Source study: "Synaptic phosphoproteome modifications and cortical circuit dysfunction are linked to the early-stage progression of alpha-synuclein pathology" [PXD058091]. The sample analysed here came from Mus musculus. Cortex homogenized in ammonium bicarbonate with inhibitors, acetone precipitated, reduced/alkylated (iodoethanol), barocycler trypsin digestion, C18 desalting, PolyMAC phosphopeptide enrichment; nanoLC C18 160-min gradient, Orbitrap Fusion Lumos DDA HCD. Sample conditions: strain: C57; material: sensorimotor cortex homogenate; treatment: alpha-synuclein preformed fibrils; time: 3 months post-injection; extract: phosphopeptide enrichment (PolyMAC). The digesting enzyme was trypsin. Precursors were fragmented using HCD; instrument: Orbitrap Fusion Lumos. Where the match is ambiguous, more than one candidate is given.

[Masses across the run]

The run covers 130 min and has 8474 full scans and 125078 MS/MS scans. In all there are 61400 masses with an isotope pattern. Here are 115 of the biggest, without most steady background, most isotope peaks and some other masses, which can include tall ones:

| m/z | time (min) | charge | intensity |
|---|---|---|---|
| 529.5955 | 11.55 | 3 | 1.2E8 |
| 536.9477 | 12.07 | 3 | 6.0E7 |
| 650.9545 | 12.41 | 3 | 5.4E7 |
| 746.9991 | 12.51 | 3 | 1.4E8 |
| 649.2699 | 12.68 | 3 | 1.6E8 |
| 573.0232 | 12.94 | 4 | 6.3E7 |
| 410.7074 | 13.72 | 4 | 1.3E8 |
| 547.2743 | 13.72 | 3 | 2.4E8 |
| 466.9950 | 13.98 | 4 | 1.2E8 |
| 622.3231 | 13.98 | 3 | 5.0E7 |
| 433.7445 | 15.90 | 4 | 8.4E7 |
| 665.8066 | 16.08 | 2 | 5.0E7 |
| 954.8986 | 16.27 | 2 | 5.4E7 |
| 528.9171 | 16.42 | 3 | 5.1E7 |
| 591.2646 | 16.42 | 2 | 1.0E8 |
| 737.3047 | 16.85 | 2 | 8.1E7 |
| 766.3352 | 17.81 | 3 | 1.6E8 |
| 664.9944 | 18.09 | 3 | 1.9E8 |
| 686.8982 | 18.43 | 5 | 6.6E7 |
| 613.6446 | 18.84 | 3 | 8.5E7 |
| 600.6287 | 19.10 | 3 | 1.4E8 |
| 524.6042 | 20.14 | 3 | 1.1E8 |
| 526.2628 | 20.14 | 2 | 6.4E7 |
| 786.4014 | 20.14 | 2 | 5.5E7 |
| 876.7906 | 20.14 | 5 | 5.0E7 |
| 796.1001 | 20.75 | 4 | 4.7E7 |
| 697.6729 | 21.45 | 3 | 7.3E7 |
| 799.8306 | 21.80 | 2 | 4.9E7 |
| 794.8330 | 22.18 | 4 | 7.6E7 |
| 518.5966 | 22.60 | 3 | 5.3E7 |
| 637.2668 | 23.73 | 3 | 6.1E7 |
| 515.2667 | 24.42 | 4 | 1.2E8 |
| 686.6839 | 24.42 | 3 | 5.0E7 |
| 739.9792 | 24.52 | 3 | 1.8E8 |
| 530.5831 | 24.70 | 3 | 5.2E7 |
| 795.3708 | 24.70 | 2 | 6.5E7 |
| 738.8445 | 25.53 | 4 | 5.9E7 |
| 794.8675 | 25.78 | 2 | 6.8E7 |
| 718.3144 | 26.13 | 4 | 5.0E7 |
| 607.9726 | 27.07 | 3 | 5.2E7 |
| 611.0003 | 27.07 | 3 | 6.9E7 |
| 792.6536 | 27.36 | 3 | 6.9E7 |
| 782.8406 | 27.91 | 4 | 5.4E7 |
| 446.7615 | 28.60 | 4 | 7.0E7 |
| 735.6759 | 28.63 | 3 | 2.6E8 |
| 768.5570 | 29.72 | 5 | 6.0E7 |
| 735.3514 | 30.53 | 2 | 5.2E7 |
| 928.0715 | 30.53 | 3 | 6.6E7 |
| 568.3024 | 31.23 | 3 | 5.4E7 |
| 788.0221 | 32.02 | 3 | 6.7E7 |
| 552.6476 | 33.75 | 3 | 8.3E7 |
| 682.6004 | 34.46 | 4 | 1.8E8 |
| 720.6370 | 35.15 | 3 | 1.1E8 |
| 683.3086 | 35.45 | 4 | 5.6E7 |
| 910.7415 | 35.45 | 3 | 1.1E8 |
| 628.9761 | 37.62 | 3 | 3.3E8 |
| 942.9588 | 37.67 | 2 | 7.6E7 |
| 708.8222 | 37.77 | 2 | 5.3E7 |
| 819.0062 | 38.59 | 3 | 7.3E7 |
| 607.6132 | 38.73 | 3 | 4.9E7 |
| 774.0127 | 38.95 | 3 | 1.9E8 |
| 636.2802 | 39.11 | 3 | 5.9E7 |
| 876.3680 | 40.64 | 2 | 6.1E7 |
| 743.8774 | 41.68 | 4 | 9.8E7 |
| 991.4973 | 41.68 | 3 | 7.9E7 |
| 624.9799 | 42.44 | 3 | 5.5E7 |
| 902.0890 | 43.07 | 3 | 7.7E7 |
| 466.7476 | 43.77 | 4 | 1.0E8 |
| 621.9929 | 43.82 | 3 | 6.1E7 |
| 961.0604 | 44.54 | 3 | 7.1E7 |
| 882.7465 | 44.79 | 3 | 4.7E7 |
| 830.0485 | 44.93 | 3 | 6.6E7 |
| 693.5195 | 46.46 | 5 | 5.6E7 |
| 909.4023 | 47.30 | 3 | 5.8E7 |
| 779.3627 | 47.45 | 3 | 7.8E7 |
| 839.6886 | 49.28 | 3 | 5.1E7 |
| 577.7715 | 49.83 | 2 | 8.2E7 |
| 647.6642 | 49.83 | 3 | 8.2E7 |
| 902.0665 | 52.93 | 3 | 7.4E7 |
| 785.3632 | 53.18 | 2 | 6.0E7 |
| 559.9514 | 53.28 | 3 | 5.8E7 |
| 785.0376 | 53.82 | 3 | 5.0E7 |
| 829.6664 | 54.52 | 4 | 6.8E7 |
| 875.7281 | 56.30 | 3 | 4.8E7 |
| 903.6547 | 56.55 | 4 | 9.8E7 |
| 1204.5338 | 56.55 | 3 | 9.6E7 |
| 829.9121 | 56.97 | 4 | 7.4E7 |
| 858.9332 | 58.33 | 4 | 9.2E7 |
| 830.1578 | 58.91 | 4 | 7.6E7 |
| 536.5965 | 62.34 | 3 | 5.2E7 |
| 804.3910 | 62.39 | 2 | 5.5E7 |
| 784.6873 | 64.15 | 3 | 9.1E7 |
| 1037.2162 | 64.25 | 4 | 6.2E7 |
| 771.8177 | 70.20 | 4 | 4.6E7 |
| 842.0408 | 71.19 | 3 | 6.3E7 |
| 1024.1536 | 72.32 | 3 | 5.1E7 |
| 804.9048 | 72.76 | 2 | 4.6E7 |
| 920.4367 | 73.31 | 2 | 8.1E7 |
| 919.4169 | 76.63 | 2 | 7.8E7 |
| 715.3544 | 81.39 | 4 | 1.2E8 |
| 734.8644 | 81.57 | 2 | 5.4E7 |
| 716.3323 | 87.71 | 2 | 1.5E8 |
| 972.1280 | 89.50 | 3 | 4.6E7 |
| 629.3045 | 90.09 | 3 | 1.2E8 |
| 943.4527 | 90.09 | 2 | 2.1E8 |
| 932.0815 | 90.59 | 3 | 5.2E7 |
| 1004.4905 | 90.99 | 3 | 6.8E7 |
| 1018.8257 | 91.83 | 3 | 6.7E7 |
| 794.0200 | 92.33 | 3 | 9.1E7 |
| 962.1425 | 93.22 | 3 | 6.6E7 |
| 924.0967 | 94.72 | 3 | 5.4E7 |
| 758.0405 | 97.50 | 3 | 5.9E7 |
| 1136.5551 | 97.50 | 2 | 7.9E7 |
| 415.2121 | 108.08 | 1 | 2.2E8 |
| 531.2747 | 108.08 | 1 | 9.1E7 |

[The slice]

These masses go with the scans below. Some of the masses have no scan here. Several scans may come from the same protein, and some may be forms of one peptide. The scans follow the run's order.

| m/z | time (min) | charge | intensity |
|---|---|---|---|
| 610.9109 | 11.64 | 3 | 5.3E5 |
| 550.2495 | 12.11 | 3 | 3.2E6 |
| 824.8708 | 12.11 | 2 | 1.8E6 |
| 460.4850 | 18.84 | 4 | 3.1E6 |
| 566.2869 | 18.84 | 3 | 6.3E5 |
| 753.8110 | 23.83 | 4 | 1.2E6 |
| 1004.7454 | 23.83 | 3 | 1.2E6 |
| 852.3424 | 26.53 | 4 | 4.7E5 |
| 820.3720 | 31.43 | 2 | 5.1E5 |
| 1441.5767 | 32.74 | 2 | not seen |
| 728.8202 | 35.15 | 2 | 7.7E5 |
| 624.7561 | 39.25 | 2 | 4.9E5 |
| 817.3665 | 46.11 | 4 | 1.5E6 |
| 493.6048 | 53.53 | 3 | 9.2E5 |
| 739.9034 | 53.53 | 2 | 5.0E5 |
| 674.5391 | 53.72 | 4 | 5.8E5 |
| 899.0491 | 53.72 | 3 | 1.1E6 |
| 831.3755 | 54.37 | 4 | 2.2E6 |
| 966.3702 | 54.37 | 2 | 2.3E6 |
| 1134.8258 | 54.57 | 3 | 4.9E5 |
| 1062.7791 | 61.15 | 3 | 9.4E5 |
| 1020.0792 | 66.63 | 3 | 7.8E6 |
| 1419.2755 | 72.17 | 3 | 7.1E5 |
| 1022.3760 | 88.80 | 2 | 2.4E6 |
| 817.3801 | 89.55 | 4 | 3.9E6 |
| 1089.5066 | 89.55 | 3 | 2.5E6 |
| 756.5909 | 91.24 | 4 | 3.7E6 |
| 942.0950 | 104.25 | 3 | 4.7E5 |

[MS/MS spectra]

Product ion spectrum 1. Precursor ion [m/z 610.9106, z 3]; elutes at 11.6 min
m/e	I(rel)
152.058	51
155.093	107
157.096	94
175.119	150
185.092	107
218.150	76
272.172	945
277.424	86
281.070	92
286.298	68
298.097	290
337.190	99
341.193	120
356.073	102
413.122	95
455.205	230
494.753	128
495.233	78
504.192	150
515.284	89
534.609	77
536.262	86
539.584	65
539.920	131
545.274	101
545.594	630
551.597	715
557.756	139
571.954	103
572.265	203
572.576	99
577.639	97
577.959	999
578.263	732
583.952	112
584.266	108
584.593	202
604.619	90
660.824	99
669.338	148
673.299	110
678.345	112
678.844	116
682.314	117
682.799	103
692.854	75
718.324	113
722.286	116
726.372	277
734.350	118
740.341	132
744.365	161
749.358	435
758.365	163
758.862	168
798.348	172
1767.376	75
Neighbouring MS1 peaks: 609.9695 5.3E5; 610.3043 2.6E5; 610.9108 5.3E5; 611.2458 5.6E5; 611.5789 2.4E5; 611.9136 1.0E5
Peak identities: 175.12: y1 | 272.17: y2 | 298.10: b2 | 341.19: y3-98 | 413.12: b3 | 455.21: b8-98^2 | 504.19: b8^2 | 718.32: y12-98^2 | 726.37: y6-98 | 798.35: y13-98^2
Top hit: HC[Carbamidomethyl]DSIARS[Phospho]PC[Carbamidomethyl]KS[Phospho]PR
Confidence: 0.90
Could also be: HC[Carbamidomethyl]DS[Phospho]IARSPC[Carbamidomethyl]KS[Phospho]PR (confidence 0.05)
Positional isomers that this scan does not fully resolve.
From: Serine/arginine-rich splicing factor 12 (Srsf12, Q8C8K3)

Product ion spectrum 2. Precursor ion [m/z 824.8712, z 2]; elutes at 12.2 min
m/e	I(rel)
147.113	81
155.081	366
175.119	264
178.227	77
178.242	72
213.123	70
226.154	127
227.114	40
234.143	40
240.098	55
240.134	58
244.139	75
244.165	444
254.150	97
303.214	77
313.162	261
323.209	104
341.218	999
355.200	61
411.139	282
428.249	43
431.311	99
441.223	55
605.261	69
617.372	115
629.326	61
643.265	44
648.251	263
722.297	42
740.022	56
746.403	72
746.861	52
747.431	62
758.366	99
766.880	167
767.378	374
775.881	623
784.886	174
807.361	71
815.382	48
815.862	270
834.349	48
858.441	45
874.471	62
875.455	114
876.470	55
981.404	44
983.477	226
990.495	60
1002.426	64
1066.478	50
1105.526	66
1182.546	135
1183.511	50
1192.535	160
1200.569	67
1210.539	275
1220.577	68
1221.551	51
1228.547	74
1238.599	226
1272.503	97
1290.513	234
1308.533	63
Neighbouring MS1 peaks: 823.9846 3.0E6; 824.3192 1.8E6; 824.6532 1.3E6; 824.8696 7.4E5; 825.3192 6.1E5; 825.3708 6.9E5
Peak identities: 147.11: y1 | 155.08: int. PG | 226.15: y2-18 | 227.11: b2-17 | 244.14: b2 | 244.17: y2 | 313.16: b3-98 | 323.21: y3-18 | 341.22: y3 | 411.14: b3 | 428.25: y4 | 629.33: y7 | 648.25: b6-18 | 758.37: y8 | 775.88: prec-98^2 | 815.38: y9 | 815.86: prec-18^2 | 834.35: b8 | 983.48: y11 | 1210.54: b14-98 | 1238.60: y14 | 1290.51: b14-18
Top hit: SRS[Phospho]PGTPAGEGSGSPPK
Confidence: 0.98
From: Alpha-adducin (Add1, Q9QYC0)

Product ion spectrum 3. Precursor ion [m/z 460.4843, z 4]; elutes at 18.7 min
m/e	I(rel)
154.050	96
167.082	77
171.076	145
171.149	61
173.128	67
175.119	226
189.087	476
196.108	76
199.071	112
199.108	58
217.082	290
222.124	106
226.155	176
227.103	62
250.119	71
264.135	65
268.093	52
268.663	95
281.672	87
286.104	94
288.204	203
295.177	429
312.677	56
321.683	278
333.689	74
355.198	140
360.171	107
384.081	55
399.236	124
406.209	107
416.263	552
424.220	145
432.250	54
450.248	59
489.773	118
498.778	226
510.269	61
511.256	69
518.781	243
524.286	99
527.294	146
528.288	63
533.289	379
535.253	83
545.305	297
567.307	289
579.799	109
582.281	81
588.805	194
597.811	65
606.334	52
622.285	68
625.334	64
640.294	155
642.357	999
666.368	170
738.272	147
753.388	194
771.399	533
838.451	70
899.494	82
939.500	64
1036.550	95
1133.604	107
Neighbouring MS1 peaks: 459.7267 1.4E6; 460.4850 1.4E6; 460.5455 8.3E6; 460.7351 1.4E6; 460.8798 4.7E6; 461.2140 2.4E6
Peak identities: 175.12: y1 | 333.69: y5^2 | 510.27: y9-17^2 | 518.78: y9^2 | 567.31: y10^2 | 666.37: y5 | 838.45: y7 | 939.50: y8 | 1036.55: y9 | 1133.60: y10
Top hit: AAVVTS[Phospho]PPPTTAPHKER
Confidence: 0.70
Could also be: AAVVT[Phospho]SPPPTTAPHKER (confidence 0.20)
Positional isomers that this scan does not fully resolve.
From: Alpha-adducin (Add1, Q9QYC0)

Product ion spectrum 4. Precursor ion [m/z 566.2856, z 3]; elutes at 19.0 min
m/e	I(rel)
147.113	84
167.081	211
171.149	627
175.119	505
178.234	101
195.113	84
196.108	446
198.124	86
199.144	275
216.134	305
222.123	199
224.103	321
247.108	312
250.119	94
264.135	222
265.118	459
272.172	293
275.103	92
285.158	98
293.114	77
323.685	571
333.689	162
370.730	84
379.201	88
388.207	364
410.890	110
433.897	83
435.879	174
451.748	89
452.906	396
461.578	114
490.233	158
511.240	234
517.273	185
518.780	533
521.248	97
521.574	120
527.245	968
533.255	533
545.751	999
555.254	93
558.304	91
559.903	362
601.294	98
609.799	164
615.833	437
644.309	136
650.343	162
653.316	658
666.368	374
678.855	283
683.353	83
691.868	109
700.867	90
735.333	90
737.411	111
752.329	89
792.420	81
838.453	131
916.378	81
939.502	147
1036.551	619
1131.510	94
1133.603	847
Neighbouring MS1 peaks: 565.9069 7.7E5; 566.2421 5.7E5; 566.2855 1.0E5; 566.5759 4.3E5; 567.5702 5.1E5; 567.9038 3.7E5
Peak identities: 171.15: a2 | 175.12: y1 | 199.14: b2 | 285.16: y4^2 | 333.69: y5^2 | 518.78: y9^2 | 558.30: y10-18^2 | 615.83: y11^2 | 650.34: y12-98^2 | 666.37: y5 | 700.87: y13-98^2 | 737.41: y6 | 838.45: y7 | 939.50: y8 | 1036.55: y9 | 1133.60: y10
Top hit: VVTS[Phospho]PPPTTAPHKER
Confidence: 0.98
From: Alpha-adducin (Add1, Q9QYC0)

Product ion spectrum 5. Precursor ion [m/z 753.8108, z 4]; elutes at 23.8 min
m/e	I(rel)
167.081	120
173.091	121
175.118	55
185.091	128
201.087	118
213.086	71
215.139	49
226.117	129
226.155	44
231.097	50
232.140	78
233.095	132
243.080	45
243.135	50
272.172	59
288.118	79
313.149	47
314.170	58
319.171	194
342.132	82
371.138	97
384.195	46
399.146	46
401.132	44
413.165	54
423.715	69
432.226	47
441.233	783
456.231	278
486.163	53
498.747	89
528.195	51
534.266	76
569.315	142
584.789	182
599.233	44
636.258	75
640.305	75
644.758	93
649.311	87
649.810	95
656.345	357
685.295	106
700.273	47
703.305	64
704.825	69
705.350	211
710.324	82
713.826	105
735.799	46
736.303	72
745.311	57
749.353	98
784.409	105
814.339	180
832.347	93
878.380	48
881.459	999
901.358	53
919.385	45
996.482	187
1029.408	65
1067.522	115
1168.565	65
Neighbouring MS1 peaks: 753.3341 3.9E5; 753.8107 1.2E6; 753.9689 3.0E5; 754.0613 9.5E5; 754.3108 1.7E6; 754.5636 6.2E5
Peak identities: 173.09: int. TA | 175.12: y1 | 185.09: int. DP-28 | 201.09: int. AE | 213.09: int. DP | 226.12: int. PQ | 231.10: int. ET | 232.14: y2 | 233.10: a2 | 243.08: b2-18 | 288.12: int. AES | 313.15: int. PQS | 319.17: y3 | 371.14: b3-18 | 384.20: y7-17^2 | 432.23: y8-18^2 | 441.23: y8^2 | 456.23: y4 | 486.16: b4-18 | 498.75: y9^2 | 534.27: y10^2 | 569.32: y5 | 584.79: y11^2 | 640.31: y12-18^2 | 649.31: y12^2 | 649.81: y12^2 isotope | 656.35: y6 | 685.30: b6-18 | 703.31: b6 | 704.83: y13-18^2 | 713.83: y13^2 | 749.35: y14^2 | 784.41: y7 | 814.34: b7-18 | 832.35: b7 | 881.46: y8 | 901.36: b8-18 | 919.39: b8 | 996.48: y9 | 1067.52: y10 | 1168.57: y11
Top hit: EMQDKAESES[Phospho]DGQAEETADPQSLHSGR
Confidence: 0.90
Could also be: EMQDKAES[Phospho]ESDGQAEETADPQSLHSGR (confidence 0.10)
Positional isomers that this scan does not fully resolve.
From: Eukaryotic translation initiation factor 4 gamma 3 (Eif4g3, Q80XI3)

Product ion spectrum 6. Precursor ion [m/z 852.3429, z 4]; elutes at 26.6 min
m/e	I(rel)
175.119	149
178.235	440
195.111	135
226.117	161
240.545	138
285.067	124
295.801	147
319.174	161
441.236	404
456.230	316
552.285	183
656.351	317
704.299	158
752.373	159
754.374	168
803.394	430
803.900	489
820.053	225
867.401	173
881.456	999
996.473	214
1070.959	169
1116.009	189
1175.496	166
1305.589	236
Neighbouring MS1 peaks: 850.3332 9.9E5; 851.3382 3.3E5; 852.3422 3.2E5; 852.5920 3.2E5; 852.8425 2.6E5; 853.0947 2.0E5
Peak identities: 175.12: y1 | 226.12: int. PQ | 319.17: y3 | 441.24: y8^2 | 456.23: y4 | 552.29: y5-17 | 656.35: y6 | 881.46: y8 | 996.47: y9
Top hit: DAKEMQDKAES[Phospho]ES[Phospho]DGQAEETADPQSLHSGR
Confidence: 0.30
Could also be: DAKEMQDKAES[Phospho]ESDGQAEET[Phospho]ADPQSLHSGR (confidence 0.15); DAKEMQDKAESES[Phospho]DGQAEET[Phospho]ADPQSLHSGR (confidence 0.15)
Positional isomers that this scan does not fully resolve.
From: Eukaryotic translation initiation factor 4 gamma 3 (Eif4g3, Q80XI3), if the peptide is right

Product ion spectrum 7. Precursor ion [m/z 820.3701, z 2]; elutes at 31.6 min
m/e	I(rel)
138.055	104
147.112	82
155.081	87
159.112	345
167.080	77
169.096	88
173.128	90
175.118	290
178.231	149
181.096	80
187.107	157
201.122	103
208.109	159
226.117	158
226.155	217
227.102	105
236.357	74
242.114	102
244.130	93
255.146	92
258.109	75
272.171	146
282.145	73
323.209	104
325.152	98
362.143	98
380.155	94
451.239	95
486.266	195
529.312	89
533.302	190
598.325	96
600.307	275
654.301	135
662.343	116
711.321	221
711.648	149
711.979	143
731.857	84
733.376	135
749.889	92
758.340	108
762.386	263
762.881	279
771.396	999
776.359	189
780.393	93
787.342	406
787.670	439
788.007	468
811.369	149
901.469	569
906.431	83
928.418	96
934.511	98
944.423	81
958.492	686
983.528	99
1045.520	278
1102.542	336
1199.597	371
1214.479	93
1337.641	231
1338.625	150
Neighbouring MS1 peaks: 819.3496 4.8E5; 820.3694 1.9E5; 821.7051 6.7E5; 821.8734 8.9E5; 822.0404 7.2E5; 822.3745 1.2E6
Peak identities: 155.08: int. PG | 159.11: a2 | 169.10: b2-18 | 173.13: int. SL-28 | 175.12: y1 | 187.11: b2 | 201.12: int. SL | 226.12: int. GPA | 242.11: int. PGS | 451.24: y9^2 | 533.30: y5 | 600.31: y13^2 | 662.34: y6 | 733.38: y7 | 901.47: y9 | 958.49: y10 | 1045.52: y11 | 1102.54: y12 | 1199.60: y13
Top hit: SVSS[Phospho]PGSGPAAESLGTR
Confidence: 0.70
Could also be: SVS[Phospho]SPGSGPAAESLGTR (confidence 0.20); S[Phospho]VSSPGSGPAAESLGTR (confidence 0.05)
Positional isomers that this scan does not fully resolve.
From: Tripartite motif-containing protein 66 (Trim66, Q924W6)

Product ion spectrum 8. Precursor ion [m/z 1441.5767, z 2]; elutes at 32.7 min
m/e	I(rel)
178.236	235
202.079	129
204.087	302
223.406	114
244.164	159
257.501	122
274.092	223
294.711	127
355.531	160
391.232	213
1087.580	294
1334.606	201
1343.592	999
Peak identities: 244.16: y2 | 391.23: y3 | 1087.58: y9
Top hit: GAAEEADS[Phospho]EDS[Phospho]DAEEKPVKQEDFPK picked at isotope +1
Confidence: 0.60
From: Tuftelin-interacting protein 11 (Tfip11, Q9ERA6), if the peptide is right

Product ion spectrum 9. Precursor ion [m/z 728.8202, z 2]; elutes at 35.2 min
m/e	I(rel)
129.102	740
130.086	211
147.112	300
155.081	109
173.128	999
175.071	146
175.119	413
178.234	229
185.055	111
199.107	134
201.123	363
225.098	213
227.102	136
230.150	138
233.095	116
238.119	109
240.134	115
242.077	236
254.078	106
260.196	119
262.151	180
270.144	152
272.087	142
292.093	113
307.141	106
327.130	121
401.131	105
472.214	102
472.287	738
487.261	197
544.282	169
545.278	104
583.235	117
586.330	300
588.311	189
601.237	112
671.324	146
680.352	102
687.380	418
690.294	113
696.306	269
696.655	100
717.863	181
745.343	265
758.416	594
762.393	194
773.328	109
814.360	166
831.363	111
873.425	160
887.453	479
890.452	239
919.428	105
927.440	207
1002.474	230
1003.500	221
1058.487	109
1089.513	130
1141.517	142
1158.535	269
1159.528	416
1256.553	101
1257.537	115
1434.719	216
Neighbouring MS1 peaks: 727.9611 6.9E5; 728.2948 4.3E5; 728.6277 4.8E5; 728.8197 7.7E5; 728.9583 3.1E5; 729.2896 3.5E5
Peak identities: 173.13: a2 | 175.12: y1 | 201.12: b2 | 262.15: y2 | 270.14: b3-98 | 472.29: y4 | 586.33: y5 | 687.38: y6 | 758.42: y7 | 773.33: b8-98 | 887.45: y8 | 1002.47: y9 | 1089.51: y10 | 1158.54: y11-98
Top hit: SLS[Phospho]SDEATNPISR
Confidence: 0.98
From: FMR1-interacting protein NUFIP2 (Nufip2, Q5F2E7)

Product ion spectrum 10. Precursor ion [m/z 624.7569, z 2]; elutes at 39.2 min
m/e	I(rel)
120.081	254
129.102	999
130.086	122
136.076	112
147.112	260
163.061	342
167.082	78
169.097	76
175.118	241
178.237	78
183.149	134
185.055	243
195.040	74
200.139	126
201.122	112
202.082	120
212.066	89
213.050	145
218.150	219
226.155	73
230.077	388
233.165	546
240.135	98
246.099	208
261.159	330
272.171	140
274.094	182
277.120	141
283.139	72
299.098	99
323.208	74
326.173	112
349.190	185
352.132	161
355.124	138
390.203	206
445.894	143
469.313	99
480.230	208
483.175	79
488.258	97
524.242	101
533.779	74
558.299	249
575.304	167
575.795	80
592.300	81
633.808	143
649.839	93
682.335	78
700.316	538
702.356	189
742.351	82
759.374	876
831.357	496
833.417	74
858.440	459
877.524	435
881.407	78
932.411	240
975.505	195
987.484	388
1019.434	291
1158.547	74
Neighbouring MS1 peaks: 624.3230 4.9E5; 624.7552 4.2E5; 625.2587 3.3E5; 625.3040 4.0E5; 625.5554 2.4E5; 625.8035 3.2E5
Peak identities: 129.10: y1-18 | 130.09: y1-17 | 136.08: imm. Y | 147.11: y1 | 200.14: y2-18 | 201.12: y2-17 | 202.08: a2 | 212.07: b2-18 | 213.05: b2-17 | 218.15: y2 | 230.08: b2 | 299.10: b3-18 | 349.19: y3 | 352.13: int. MGY | 480.23: y4 | 483.18: int. MGYM | 700.32: y6 | 831.36: y7 | 932.41: y8 | 1019.43: y9
Top hit: DNSTMGYMMAK
Confidence: 0.99
From: Heat shock protein HSP 90-beta (Hsp90ab1, P11499)

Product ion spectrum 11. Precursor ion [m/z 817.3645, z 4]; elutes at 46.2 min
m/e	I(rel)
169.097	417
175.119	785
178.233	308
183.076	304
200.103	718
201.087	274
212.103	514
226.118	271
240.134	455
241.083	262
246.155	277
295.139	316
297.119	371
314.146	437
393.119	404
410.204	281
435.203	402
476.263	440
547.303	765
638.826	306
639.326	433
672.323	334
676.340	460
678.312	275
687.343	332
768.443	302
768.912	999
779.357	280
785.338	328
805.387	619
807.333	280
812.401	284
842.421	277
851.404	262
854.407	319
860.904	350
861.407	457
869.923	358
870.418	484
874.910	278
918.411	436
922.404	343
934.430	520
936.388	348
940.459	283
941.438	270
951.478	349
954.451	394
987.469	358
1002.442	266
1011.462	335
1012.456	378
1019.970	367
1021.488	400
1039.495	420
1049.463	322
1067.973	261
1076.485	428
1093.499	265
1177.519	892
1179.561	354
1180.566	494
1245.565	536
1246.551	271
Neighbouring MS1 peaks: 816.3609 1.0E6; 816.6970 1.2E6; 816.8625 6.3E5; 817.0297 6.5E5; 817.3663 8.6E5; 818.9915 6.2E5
Peak identities: 240.13: b2-18 | 435.20: y4 | 687.34: y13^2 | 807.33: y8 | 918.41: y17^2 | 1049.46: y10
Top hit: EKS[Phospho]PPDQSAVPNTPPST[Phospho]PVKLEEAGDGC[Carbamidomethyl]AK
Confidence: 0.15
Could also be: EKS[Phospho]PPDQSAVPNTPPS[Phospho]TPVKLEEAGDGC[Carbamidomethyl]AK (confidence 0.15); EKSPPDQS[Phospho]AVPNTPPST[Phospho]PVKLEEAGDGC[Carbamidomethyl]AK (confidence 0.15); EKSPPDQSAVPNT[Phospho]PPST[Phospho]PVKLEEAGDGC[Carbamidomethyl]AK (confidence 0.10)
Positional isomers that this scan does not fully resolve.
From: a variant or close relative of Alpha-adducin (Add1, Q9QYC0), if the peptide is right

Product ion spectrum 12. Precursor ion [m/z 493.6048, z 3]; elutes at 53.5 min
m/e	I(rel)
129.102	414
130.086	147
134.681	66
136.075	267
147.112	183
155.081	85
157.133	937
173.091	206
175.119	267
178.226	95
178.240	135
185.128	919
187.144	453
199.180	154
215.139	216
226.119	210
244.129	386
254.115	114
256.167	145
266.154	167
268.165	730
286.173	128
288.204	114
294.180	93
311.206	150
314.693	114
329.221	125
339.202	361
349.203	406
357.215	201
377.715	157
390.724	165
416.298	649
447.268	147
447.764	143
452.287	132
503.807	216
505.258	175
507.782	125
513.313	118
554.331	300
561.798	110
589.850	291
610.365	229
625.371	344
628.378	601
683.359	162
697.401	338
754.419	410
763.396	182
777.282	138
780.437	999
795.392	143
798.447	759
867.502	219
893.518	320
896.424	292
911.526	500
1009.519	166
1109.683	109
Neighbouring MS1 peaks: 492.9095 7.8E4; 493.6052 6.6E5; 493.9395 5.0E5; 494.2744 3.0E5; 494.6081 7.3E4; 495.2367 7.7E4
Peak identities: 129.10: y1-18 | 130.09: y1-17 | 147.11: y1 | 155.08: int. AT-18 | 157.13: a2 | 173.09: int. AT | 185.13: b2 | 187.14: int. TI-28 | 215.14: int. TI | 226.12: int. AAT-18 | 244.13: int. AAT | 256.17: b3 | 314.69: y5^2 | 329.22: a4 | 339.20: b4-18 | 349.20: y6-98^2 | 357.22: b4 | 416.30: y3 | 452.29: b5-18 | 505.26: y8^2 | 513.31: y4-18 | 561.80: y9^2 | 610.37: y5-18 | 628.38: y5 | 683.36: y12^2 | 697.40: y6-98 | 795.39: y6 | 798.45: y7-98 | 896.42: y7 | 911.53: y8-98 | 1009.52: y8
Top hit: IAATILTS[Phospho]PDLRK
Confidence: 0.99
From: Aspartate aminotransferase, mitochondrial (Got2, P05202)

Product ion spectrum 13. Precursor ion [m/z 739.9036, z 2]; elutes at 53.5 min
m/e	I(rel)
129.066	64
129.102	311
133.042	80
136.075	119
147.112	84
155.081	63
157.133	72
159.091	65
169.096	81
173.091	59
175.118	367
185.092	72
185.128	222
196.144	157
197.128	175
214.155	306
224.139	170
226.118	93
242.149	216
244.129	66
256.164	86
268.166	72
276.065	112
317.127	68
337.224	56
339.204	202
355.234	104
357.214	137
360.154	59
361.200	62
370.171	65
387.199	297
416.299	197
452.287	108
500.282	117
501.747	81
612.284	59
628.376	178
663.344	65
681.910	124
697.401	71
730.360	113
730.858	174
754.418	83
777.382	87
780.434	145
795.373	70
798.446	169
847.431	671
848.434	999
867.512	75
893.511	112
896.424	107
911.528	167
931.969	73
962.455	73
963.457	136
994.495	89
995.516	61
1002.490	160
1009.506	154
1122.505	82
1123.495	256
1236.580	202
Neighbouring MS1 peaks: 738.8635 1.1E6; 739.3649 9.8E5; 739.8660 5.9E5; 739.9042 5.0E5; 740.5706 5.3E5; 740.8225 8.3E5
Same neutral mass as scan 12, in a different charge state and at about the same time. Recurring here: scan 12's b3, b4, y1, y3, y5, y6, y7 and y8.
Peak identities: 129.10: y1-18 | 147.11: y1 | 157.13: a2 | 185.13: b2 | 226.12: int. AAT-18 | 244.13: int. AAT | 256.16: b3 | 339.20: b4-18 | 357.21: b4 | 416.30: y3 | 452.29: b5-18 | 628.38: y5 | 697.40: y6-98 | 795.37: y6 | 798.45: y7-98 | 896.42: y7 | 911.53: y8-98 | 1009.51: y8
Top hit: IAATILTS[Phospho]PDLRK
Confidence: 0.99
From: Aspartate aminotransferase, mitochondrial (Got2, P05202)
Probably co-isolated: QLIC[Carbamidomethyl]DPSYIPDR, 2+, precursor 738.86. Ions: 175.12: y1 | 242.15: b2 | 355.23: b3 | 387.20: y3 | 500.28: y4 | 663.34: y5 | 847.43: y7 | 962.46: y8

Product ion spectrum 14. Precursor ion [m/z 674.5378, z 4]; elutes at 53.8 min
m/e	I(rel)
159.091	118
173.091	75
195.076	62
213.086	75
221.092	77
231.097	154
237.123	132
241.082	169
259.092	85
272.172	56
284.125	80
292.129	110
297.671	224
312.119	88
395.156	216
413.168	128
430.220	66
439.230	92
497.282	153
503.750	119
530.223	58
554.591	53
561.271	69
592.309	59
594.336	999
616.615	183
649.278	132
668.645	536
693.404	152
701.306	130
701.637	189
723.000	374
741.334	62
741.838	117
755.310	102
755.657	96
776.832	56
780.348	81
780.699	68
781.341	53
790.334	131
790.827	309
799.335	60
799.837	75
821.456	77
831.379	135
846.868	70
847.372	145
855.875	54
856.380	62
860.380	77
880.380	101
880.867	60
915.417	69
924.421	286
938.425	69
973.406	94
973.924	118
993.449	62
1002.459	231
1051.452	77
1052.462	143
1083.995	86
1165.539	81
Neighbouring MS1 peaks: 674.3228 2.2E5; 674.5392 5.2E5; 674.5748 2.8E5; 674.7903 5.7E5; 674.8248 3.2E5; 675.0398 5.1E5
Peak identities: 159.09: imm. W | 231.10: a2 | 241.08: b2-18 | 259.09: b2 | 292.13: int. SFG | 312.12: b3-18 | 413.17: b4-18 | 430.22: y8-18^2 | 439.23: y8^2 | 503.75: y9^2 | 530.22: int. DEER | 561.27: y10^2 | 592.31: y6 | 649.28: y16^3 | 701.31: y18^3 | 701.64: y18^3 isotope | 755.66: y19^3 | 831.38: y15-98^2 | 880.38: y15^2 | 924.42: y16-98^2 | 973.41: y16^2 | 1002.46: y18-98^2 | 1051.45: y18^2 | 1084.00: y19-98^2
Top hit: EEATYGVWAERDS[Phospho]DEERPSFGGK
Confidence: 0.90
From: Tuftelin-interacting protein 11 (Tfip11, Q9ERA6)

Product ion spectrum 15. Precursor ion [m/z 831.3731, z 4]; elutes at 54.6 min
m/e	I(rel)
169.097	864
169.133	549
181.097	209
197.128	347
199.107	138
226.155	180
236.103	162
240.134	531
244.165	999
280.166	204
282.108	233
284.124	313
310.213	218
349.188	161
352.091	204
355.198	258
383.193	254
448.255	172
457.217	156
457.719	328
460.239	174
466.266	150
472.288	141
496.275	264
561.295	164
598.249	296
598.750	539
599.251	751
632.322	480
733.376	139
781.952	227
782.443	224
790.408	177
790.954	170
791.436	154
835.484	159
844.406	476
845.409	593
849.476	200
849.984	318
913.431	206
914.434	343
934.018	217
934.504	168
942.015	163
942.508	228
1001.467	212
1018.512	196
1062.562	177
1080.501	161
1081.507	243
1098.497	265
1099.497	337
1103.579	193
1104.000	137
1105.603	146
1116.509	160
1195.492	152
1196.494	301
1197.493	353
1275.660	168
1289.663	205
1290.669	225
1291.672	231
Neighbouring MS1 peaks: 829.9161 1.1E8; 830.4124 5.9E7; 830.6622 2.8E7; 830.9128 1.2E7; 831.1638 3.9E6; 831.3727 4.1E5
Peak identities: 472.29: y4 | 632.32: y5 | 733.38: y6 | 790.41: b7-98 | 1018.51: b9-98 | 1098.50: b9-18 | 1099.50: b9-18 isotope | 1116.51: b9
Top hit: S[Phospho]KKYSDVEVPASVTGHSFASDGDSGTC[Carbamidomethyl]SPLR picked at isotope +1
Confidence: 0.30
Could also be: SKKYS[Phospho]DVEVPASVTGHSFASDGDSGTC[Carbamidomethyl]SPLR picked at isotope +1 (confidence 0.15)
Positional isomers that this scan does not fully resolve.
From: Alpha-adducin (Add1, Q9QYC0), if the peptide is right

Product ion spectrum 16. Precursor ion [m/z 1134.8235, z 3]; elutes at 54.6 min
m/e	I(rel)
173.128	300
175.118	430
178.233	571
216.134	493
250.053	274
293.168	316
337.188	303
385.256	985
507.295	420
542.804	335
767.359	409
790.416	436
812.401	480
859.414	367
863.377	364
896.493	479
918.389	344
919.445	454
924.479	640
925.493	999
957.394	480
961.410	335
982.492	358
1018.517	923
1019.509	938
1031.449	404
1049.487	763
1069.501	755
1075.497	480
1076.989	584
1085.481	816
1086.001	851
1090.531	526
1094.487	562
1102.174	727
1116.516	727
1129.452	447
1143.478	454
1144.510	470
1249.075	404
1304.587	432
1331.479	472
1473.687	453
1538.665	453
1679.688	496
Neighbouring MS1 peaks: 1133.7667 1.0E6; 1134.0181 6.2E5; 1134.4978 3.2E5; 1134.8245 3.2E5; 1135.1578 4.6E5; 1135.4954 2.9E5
Peak identities: 175.12: y1 | 216.13: b2 | 385.26: y3 | 507.30: b4 | 790.42: b7-98 | 859.41: y8-98 | 919.45: b8-98 | 957.39: y8 | 1018.52: b9-98 | 1031.45: y10-98 | 1094.49: y22-98^2 | 1116.52: b9 | 1129.45: y10 | 1143.48: y22^2 | 1331.48: y12 | 1538.67: y15-98
Top hit: SKKYS[Phospho]DVEVPASVTGHSFASDGDSGTC[Carbamidomethyl]S[Phospho]PLR picked at isotope +1
Confidence: 0.60
Could also be: S[Phospho]KKYSDVEVPASVTGHSFASDGDSGTC[Carbamidomethyl]S[Phospho]PLR picked at isotope +1 (confidence 0.15); SKKYS[Phospho]DVEVPASVTGHSFASDGDSGT[Phospho]C[Carbamidomethyl]SPLR picked at isotope +1 (confidence 0.10)
Positional isomers that this scan does not fully resolve.
From: Alpha-adducin (Add1, Q9QYC0)

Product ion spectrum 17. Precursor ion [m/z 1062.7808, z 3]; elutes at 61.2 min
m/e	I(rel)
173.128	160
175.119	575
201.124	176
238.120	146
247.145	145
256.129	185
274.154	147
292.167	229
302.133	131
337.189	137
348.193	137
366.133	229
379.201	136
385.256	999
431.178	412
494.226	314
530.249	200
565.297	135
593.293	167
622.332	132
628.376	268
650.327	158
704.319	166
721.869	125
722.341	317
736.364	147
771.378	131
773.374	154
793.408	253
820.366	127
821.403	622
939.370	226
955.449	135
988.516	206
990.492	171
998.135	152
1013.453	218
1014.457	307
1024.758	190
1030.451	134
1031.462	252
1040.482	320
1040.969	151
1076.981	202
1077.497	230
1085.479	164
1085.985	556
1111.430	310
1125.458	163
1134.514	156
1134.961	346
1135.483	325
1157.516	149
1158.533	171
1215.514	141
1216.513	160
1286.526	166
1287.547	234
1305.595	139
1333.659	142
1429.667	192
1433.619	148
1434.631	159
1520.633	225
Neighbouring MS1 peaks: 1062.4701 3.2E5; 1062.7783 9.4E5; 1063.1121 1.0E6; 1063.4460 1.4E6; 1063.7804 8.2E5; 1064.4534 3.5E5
Peak identities: 175.12: y1 | 238.12: int. PAS-18 | 256.13: int. PAS | 274.15: b2-18 | 292.17: b2 | 302.13: int. SDV | 379.20: b3 | 385.26: y3 | 431.18: int. SDVE | 494.23: b4 | 530.25: b10-17^2 | 565.30: a5 | 593.29: b5 | 704.32: b6-18 | 722.34: b6 | 793.41: a7 | 821.40: b7 | 939.37: y8-98 | 1111.43: y10-98 | 1333.66: b13
Top hit: KYSDVEVPASVTGHSFASDGDS[Phospho]GTC[Carbamidomethyl]S[Phospho]PLR
Confidence: 0.50
Could also be: KYSDVEVPASVTGHSFASDGDSGT[Phospho]C[Carbamidomethyl]S[Phospho]PLR (confidence 0.25); KYSDVEVPASVTGHSFASDGDS[Phospho]GT[Phospho]C[Carbamidomethyl]SPLR (confidence 0.05)
Positional isomers that this scan does not fully resolve.
From: Alpha-adducin (Add1, Q9QYC0)

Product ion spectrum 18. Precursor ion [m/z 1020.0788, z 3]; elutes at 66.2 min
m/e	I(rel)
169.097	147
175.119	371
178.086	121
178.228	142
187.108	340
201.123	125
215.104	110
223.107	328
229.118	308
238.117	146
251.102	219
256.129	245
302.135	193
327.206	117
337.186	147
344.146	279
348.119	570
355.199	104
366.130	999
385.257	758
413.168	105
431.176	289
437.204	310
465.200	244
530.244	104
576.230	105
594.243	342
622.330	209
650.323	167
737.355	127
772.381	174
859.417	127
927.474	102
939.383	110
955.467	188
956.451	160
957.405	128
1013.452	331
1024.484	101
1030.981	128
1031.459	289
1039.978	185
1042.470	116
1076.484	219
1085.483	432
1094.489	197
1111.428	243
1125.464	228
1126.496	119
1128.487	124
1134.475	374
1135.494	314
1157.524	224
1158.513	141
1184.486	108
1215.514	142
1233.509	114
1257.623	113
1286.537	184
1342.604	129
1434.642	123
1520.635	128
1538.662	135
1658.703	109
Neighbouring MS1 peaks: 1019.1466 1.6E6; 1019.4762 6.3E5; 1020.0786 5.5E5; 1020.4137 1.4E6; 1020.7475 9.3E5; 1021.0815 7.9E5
Peak identities: 175.12: y1 | 223.11: a2 | 251.10: b2 | 302.14: int. SDV | 344.15: int. DVE | 348.12: b3-18 | 366.13: b3 | 385.26: y3 | 431.18: int. SDVE | 437.20: a4 | 465.20: b4 | 576.23: b5-18 | 594.24: b5 | 772.38: y7-98 | 859.42: y8-98 | 939.38: y8-18 | 1031.46: y10-98 | 1111.43: y10-18 | 1134.48: y22-98^2 | 1233.51: y12-98 | 1538.66: y15-98
Top hit: YSDVEVPAS[Phospho]VTGHSFASDGDSGTC[Carbamidomethyl]S[Phospho]PLR
Confidence: 0.35
Could also be: YSDVEVPASVT[Phospho]GHSFASDGDSGTC[Carbamidomethyl]S[Phospho]PLR (confidence 0.25); YSDVEVPASVTGHS[Phospho]FASDGDSGTC[Carbamidomethyl]S[Phospho]PLR (confidence 0.10); YSDVEVPAS[Phospho]VTGHSFASDGDSGT[Phospho]C[Carbamidomethyl]SPLR (confidence 0.05)
Positional isomers that this scan does not fully resolve.
From: Alpha-adducin (Add1, Q9QYC0), if the peptide is right

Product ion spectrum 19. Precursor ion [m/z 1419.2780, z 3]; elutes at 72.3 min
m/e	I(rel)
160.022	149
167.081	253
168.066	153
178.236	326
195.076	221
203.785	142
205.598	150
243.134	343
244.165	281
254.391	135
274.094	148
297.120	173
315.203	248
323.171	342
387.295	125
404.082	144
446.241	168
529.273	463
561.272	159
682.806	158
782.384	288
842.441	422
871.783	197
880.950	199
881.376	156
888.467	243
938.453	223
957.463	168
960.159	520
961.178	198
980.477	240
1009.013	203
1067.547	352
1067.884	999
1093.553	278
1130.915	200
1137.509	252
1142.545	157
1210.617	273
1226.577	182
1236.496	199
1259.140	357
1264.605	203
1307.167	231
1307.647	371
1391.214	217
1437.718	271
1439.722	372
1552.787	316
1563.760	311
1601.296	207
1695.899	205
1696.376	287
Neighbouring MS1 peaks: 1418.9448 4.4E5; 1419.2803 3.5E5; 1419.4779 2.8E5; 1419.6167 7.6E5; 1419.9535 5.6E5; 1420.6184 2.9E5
Peak identities: -
Top hit: unknown

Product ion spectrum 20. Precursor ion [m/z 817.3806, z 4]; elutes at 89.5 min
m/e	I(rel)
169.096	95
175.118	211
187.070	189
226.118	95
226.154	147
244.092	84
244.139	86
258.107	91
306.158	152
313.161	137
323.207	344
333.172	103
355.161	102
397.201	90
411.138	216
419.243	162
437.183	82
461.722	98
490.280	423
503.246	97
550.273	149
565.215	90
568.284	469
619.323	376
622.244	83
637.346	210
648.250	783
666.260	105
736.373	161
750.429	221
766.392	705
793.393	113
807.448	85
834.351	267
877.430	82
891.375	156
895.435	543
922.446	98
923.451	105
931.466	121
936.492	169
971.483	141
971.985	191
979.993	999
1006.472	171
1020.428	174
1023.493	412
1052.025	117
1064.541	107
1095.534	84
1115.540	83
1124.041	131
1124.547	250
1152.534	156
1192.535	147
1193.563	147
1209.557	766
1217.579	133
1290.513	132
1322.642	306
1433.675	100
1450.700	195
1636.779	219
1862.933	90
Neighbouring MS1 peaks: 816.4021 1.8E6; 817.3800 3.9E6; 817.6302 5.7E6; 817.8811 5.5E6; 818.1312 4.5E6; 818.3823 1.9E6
Compared with scan 2, this peptide measures about 1617.77 Da heavier. Recurring here: scan 2's b2, b3 and b8.
Peak identities: 169.10: int. PA | 175.12: y1 | 187.07: int. GE | 226.12: int. PAG | 226.15: int. PK | 244.09: int. GEG | 244.14: b2 | 258.11: int. EQ | 306.16: y2 | 313.16: b3-98 | 323.21: int. PPK | 333.17: b7-98^2 | 355.16: int. PAGE | 397.20: b9-98^2 | 411.14: b3 | 419.24: y3 | 437.18: b9-18^2 | 461.72: b10-98^2 | 490.28: y4 | 503.25: y8-18^2 | 565.22: b5 | 568.28: b6-98 | 619.32: y5 | 637.35: int. PPKWQ | 648.25: b6-18 | 666.26: b6 | 736.37: b8-98 | 750.43: int. PPKWQI | 766.39: y6 | 793.39: b9-98 | 834.35: b8 | 877.43: y7-18 | 891.38: b9 | 895.44: y7 | 922.45: b10-98 | 923.45: b10-98 isotope | 931.47: y15^2 | 971.48: y16-17^2 | 971.99: y16-17^2 isotope | 979.99: y16^2 | 1006.47: y8-17 | 1023.49: y8 | 1052.03: y18^2 | 1095.53: y19^2 | 1115.54: y20-17^2 | 1124.04: y20^2 | 1124.55: y20^2 isotope | 1152.53: y9 | 1192.54: y10-17 | 1209.56: y10 | 1290.51: b14-18 | 1322.64: y11 | 1433.68: y12-17 | 1450.70: y12 | 1636.78: y13
Top hit: SRS[Phospho]PGTPAGEGSGSPPKWQIGEQEFEALMR
Confidence: 0.99
From: Alpha-adducin (Add1, Q9QYC0)

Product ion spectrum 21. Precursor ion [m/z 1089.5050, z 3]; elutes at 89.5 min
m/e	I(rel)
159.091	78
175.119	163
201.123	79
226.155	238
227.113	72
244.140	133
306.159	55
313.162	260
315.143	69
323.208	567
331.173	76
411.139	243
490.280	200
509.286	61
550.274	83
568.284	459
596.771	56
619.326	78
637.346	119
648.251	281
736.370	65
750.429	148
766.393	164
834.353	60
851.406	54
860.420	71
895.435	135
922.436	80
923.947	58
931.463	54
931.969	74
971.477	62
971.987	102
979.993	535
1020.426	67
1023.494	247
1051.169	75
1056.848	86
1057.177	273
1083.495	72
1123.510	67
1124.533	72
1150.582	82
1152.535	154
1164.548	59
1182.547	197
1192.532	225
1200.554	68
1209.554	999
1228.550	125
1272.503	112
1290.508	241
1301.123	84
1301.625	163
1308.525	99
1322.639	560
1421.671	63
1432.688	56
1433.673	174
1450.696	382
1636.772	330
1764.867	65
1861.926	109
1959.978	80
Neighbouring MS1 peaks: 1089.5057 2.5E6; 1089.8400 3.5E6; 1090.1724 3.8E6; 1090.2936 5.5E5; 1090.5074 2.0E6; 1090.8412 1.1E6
Same neutral mass as scan 20, in a different charge state and at about the same time. Shared peaks include scan 20's y8, y9, y10, y11, y12, y13, y15^2 and y16^2.
Peak identities: 159.09: imm. W | 175.12: y1 | 226.16: int. PK | 227.11: b2-17 | 244.14: b2 | 306.16: y2 | 313.16: b3-98 | 315.14: int. WQ | 323.21: int. PPK | 411.14: b3 | 490.28: y4 | 509.29: int. PPKW | 568.28: b6-98 | 596.77: y10-17^2 | 619.33: y5 | 637.35: int. PPKWQ | 648.25: b6-18 | 736.37: b8-98 | 750.43: int. PPKWQI | 766.39: y6 | 834.35: b8 | 895.44: y7 | 922.44: b10-98 | 923.95: b19-98^2 | 931.46: y15^2 | 931.97: y15^2 isotope | 971.48: y16-17^2 | 971.99: y16-17^2 isotope | 979.99: y16^2 | 1020.43: b10 | 1023.49: y8 | 1056.85: prec-98^3 | 1057.18: prec-98^3 isotope | 1083.50: prec-18^3 | 1123.51: b13-98 | 1152.54: y9 | 1192.53: y10-17 | 1209.55: y10 | 1290.51: b14-18 | 1301.12: y24^2 | 1301.63: y24^2 isotope | 1308.53: b14 | 1322.64: y11 | 1432.69: y12-18 | 1433.67: y12-17 | 1450.70: y12 | 1636.77: y13 | 1764.87: y14 | 1861.93: y15 | 1959.98: b20-98
Top hit: SRS[Phospho]PGTPAGEGSGSPPKWQIGEQEFEALMR
Confidence: 0.85
Could also be: SRSPGT[Phospho]PAGEGSGSPPKWQIGEQEFEALMR (confidence 0.15)
Positional isomers that this scan does not fully resolve.
From: Alpha-adducin (Add1, Q9QYC0)

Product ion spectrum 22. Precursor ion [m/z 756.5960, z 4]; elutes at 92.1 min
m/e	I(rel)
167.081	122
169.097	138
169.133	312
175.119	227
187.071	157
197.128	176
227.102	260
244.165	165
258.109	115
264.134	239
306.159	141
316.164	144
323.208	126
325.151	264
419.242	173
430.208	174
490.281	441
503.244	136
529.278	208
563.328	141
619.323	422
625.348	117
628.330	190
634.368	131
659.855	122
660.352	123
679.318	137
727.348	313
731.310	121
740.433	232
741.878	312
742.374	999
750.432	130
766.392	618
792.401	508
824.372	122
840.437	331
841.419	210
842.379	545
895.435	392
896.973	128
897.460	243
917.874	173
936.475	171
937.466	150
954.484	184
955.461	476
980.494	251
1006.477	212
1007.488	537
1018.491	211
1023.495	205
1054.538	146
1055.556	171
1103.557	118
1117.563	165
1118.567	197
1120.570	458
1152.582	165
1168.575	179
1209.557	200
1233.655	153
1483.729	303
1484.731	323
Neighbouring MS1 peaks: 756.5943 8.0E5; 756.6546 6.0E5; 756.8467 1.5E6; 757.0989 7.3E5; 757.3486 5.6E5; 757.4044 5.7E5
Relative to scan 21, this peptide measures about 243.14 Da lighter. Shared peaks include scan 21's y1, y2, y4, y5, y6, y7, y8 and y10.
Peak identities: 167.08: b2-98 | 175.12: y1 | 258.11: int. AGE | 306.16: y2 | 323.21: int. PPK | 325.15: b4-98 | 419.24: y3 | 490.28: y4 | 503.24: y8-18^2 | 619.32: y5 | 750.43: int. PPKWQI | 766.39: y6 | 895.44: y7 | 1023.50: y8 | 1209.56: y10
Top hit: S[Phospho]PGTPAGEGSGSPPKWQIGEQEFEALMR
Confidence: 0.80
Could also be: SPGT[Phospho]PAGEGSGSPPKWQIGEQEFEALMR (confidence 0.05)
Positional isomers that this scan does not fully resolve.
From: Alpha-adducin (Add1, Q9QYC0)
Probably co-isolated: HIAQLAGNSDLILPVPAFNVINGGSHAGNK, 4+, precursor 756.91. Ions: 563.33: b5 | 634.37: b6 | 727.35: y8 | 1007.49: b10 | 1120.57: b11 | 1233.66: b12

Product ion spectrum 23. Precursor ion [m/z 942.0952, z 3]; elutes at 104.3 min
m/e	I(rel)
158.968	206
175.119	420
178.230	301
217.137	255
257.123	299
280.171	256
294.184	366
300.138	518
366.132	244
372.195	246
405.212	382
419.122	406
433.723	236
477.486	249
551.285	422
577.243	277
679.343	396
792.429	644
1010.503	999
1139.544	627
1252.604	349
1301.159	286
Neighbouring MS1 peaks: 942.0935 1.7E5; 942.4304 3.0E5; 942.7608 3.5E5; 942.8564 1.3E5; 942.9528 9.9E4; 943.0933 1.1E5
Peak identities: 294.18: y2 | 300.14: b3-18 | 405.21: y3-17 | 419.12: int. C[Carbamidomethyl]EE | 551.29: y4 | 679.34: y5 | 792.43: y6 | 1010.50: y8 | 1139.54: y9
Top hit: VSMILQS[Phospho]PAFC[Carbamidomethyl]EELESMIQEQFK
Confidence: 0.70
Could also be: VS[Phospho]MILQSPAFC[Carbamidomethyl]EELESMIQEQFK (confidence 0.20)
Positional isomers that this scan does not fully resolve.
From: Alpha-adducin (Add1, Q9QYC0)

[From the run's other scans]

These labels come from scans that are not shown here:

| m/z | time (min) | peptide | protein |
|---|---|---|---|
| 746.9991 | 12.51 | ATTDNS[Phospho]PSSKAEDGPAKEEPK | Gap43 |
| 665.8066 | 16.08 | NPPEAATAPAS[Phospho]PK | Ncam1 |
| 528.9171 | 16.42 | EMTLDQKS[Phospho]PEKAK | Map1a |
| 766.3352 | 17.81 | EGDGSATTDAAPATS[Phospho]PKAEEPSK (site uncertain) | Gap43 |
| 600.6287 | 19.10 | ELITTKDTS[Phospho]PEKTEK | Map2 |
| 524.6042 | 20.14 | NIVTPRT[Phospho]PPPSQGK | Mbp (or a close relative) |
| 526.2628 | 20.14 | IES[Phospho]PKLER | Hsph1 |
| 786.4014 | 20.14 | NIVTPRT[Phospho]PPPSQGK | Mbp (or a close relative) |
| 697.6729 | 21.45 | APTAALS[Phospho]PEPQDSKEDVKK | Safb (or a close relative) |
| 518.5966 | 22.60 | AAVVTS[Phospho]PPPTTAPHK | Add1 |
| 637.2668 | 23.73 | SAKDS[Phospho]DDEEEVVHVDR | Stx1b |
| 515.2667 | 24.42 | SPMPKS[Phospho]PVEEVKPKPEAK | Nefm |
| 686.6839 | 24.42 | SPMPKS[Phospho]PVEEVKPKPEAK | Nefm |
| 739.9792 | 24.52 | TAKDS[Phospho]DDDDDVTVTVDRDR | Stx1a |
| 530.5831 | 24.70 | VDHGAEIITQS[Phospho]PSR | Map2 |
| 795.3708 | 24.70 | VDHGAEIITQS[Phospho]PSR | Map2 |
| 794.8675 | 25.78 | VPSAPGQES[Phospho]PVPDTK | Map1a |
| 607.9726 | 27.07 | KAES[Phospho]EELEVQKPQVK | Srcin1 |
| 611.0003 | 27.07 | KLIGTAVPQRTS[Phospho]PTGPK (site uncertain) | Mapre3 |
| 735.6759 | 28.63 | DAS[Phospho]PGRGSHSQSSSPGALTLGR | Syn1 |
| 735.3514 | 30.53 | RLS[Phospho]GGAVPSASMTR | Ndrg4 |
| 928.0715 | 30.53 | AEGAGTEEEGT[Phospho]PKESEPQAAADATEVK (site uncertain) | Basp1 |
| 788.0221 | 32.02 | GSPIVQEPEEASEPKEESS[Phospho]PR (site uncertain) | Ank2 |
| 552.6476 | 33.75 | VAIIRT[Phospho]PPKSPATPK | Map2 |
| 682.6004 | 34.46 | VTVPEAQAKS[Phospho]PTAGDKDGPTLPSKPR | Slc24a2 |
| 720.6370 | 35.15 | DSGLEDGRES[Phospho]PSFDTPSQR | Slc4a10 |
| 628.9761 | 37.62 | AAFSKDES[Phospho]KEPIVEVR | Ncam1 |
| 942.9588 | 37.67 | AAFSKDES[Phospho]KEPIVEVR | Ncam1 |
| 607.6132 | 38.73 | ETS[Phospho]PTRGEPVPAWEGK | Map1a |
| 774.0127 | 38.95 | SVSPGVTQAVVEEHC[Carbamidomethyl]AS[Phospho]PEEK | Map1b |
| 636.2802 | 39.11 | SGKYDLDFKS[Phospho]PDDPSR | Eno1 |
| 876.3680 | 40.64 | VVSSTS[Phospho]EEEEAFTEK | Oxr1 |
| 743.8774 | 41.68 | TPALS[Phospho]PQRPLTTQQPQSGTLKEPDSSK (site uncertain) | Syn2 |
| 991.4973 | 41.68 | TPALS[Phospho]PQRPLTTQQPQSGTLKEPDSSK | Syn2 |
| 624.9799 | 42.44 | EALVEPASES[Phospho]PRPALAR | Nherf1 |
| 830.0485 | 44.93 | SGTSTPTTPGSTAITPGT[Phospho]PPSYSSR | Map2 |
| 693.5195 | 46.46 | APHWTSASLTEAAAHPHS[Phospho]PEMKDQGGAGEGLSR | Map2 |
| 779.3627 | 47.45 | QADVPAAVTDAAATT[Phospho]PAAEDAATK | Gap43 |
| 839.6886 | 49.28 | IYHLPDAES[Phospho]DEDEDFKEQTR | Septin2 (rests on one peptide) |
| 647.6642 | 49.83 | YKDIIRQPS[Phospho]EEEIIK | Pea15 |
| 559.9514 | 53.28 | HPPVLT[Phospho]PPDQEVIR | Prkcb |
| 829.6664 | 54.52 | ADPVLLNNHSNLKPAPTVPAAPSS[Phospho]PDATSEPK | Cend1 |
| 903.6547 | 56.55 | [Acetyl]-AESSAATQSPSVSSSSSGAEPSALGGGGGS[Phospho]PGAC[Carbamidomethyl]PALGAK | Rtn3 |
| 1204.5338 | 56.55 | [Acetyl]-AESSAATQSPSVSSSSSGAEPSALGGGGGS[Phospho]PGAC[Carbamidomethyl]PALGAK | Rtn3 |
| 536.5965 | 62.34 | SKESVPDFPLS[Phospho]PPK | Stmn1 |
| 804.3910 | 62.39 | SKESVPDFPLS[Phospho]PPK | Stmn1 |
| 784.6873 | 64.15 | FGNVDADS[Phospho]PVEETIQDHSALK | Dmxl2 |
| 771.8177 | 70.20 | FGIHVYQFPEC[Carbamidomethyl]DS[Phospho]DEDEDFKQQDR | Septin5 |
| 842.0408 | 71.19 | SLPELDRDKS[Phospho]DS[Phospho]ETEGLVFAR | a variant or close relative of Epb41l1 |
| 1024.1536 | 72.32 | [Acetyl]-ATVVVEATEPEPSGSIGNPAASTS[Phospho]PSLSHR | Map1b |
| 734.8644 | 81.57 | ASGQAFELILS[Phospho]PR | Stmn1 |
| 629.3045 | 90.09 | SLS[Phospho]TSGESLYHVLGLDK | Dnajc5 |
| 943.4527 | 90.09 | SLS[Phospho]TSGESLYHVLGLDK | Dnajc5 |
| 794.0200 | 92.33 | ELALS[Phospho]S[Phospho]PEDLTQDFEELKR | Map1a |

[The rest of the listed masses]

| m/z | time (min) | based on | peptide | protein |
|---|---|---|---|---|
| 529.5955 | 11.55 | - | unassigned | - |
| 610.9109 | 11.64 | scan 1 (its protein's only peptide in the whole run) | HC[Carbamidomethyl]DSIARS[Phospho]PC[Carbamidomethyl]KS[Phospho]PR (site uncertain) | Srsf12 (rests on one peptide) |
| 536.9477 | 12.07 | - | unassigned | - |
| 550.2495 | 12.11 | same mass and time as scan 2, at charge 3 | SRS[Phospho]PGTPAGEGSGSPPK | Add1 |
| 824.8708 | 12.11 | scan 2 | SRS[Phospho]PGTPAGEGSGSPPK | Add1 |
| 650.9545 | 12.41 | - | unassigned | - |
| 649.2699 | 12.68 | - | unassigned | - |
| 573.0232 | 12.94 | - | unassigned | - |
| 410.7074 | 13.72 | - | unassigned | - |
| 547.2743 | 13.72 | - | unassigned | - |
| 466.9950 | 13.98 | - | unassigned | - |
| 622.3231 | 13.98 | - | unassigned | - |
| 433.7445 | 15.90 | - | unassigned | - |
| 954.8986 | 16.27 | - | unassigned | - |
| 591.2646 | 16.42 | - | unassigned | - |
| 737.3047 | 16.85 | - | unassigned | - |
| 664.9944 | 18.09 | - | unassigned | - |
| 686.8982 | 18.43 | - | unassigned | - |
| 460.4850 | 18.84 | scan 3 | AAVVTS[Phospho]PPPTTAPHKER (site uncertain) | Add1 |
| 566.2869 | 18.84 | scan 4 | VVTS[Phospho]PPPTTAPHKER | Add1 |
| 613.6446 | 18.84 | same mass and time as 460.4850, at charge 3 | AAVVTS[Phospho]PPPTTAPHKER (site uncertain) | Add1 |
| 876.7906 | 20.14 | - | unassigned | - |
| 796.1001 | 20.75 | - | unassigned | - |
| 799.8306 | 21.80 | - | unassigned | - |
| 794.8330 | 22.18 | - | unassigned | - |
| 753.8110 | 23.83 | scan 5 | EMQDKAESES[Phospho]DGQAEETADPQSLHSGR (site uncertain) | Eif4g3 |
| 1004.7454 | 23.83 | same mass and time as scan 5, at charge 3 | EMQDKAESES[Phospho]DGQAEETADPQSLHSGR (site uncertain) | Eif4g3 |
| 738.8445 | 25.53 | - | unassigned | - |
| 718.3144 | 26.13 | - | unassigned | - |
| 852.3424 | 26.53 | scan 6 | DAKEMQDKAES[Phospho]ES[Phospho]DGQAEETADPQSLHSGR (only a guess) | Eif4g3, if the peptide is right |
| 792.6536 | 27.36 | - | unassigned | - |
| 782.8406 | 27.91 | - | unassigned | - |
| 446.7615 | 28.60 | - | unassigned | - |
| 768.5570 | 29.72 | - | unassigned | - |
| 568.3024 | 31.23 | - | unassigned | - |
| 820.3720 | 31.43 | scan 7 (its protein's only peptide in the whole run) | SVSS[Phospho]PGSGPAAESLGTR (site uncertain) | Trim66 (rests on one peptide) |
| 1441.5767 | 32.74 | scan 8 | GAAEEADS[Phospho]EDS[Phospho]DAEEKPVKQEDFPK picked at isotope +1 (uncertain) | Tfip11, if the peptide is right |
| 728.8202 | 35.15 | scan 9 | SLS[Phospho]SDEATNPISR | Nufip2 |
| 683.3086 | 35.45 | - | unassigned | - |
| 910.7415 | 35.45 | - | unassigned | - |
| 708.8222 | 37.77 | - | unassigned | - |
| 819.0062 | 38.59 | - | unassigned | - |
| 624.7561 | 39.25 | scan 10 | DNSTMGYMMAK | Hsp90ab1 |
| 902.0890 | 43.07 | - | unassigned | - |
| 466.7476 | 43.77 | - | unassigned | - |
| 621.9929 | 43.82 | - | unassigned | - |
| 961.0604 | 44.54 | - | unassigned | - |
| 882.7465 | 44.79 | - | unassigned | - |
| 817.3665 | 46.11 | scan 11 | EKS[Phospho]PPDQSAVPNTPPST[Phospho]PVKLEEAGDGC[Carbamidomethyl]AK (only a guess) | a variant or close relative of Add1, if the peptide is right |
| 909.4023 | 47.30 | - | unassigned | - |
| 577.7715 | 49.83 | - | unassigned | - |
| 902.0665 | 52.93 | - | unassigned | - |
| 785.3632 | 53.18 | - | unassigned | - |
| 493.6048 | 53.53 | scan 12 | IAATILTS[Phospho]PDLRK | Got2 |
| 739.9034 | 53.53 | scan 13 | IAATILTS[Phospho]PDLRK | Got2 |
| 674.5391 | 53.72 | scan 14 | EEATYGVWAERDS[Phospho]DEERPSFGGK | Tfip11 |
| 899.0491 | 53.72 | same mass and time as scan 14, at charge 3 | EEATYGVWAERDS[Phospho]DEERPSFGGK | Tfip11 |
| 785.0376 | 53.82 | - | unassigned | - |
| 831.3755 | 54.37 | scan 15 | S[Phospho]KKYSDVEVPASVTGHSFASDGDSGTC[Carbamidomethyl]SPLR picked at isotope +1 (only a guess) | Add1, if the peptide is right |
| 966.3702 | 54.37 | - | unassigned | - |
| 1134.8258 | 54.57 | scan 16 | SKKYS[Phospho]DVEVPASVTGHSFASDGDSGTC[Carbamidomethyl]S[Phospho]PLR picked at isotope +1 (site uncertain) | Add1 |
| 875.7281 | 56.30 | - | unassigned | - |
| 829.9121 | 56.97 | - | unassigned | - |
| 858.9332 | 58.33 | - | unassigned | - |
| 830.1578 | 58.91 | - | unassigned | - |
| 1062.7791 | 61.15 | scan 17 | KYSDVEVPASVTGHSFASDGDS[Phospho]GTC[Carbamidomethyl]S[Phospho]PLR (site uncertain) | Add1 |
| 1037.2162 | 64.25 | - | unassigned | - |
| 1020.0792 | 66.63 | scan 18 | YSDVEVPAS[Phospho]VTGHSFASDGDSGTC[Carbamidomethyl]S[Phospho]PLR (only a guess) | Add1, if the peptide is right |
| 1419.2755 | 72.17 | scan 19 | unassigned | - |
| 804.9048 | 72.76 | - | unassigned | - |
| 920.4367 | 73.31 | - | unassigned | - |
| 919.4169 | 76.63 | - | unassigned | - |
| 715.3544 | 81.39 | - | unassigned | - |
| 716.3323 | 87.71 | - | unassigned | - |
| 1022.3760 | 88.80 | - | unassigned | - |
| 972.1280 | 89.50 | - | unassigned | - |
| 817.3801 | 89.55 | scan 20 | SRS[Phospho]PGTPAGEGSGSPPKWQIGEQEFEALMR | Add1 |
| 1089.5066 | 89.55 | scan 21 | SRS[Phospho]PGTPAGEGSGSPPKWQIGEQEFEALMR (site uncertain) | Add1 |
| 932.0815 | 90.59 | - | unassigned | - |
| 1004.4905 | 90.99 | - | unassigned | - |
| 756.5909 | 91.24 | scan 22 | S[Phospho]PGTPAGEGSGSPPKWQIGEQEFEALMR (site uncertain) | Add1 |
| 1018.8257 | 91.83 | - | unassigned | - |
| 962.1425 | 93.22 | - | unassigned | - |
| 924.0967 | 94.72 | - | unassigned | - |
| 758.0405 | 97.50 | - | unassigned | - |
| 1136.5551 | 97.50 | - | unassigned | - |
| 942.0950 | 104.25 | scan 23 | VSMILQS[Phospho]PAFC[Carbamidomethyl]EELESMIQEQFK (site uncertain) | Add1 |
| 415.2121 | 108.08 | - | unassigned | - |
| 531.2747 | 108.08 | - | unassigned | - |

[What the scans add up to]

- Scans 2, 3, 4, 16, 17, 20, 21, 22 and 23: 8 peptides of Alpha-adducin (Add1, Q9QYC0). These scans cover residues 7-23, 58-80, 353-382 and 404-434 of its 735 residues. Scans 11, 15 and 18 may belong here too.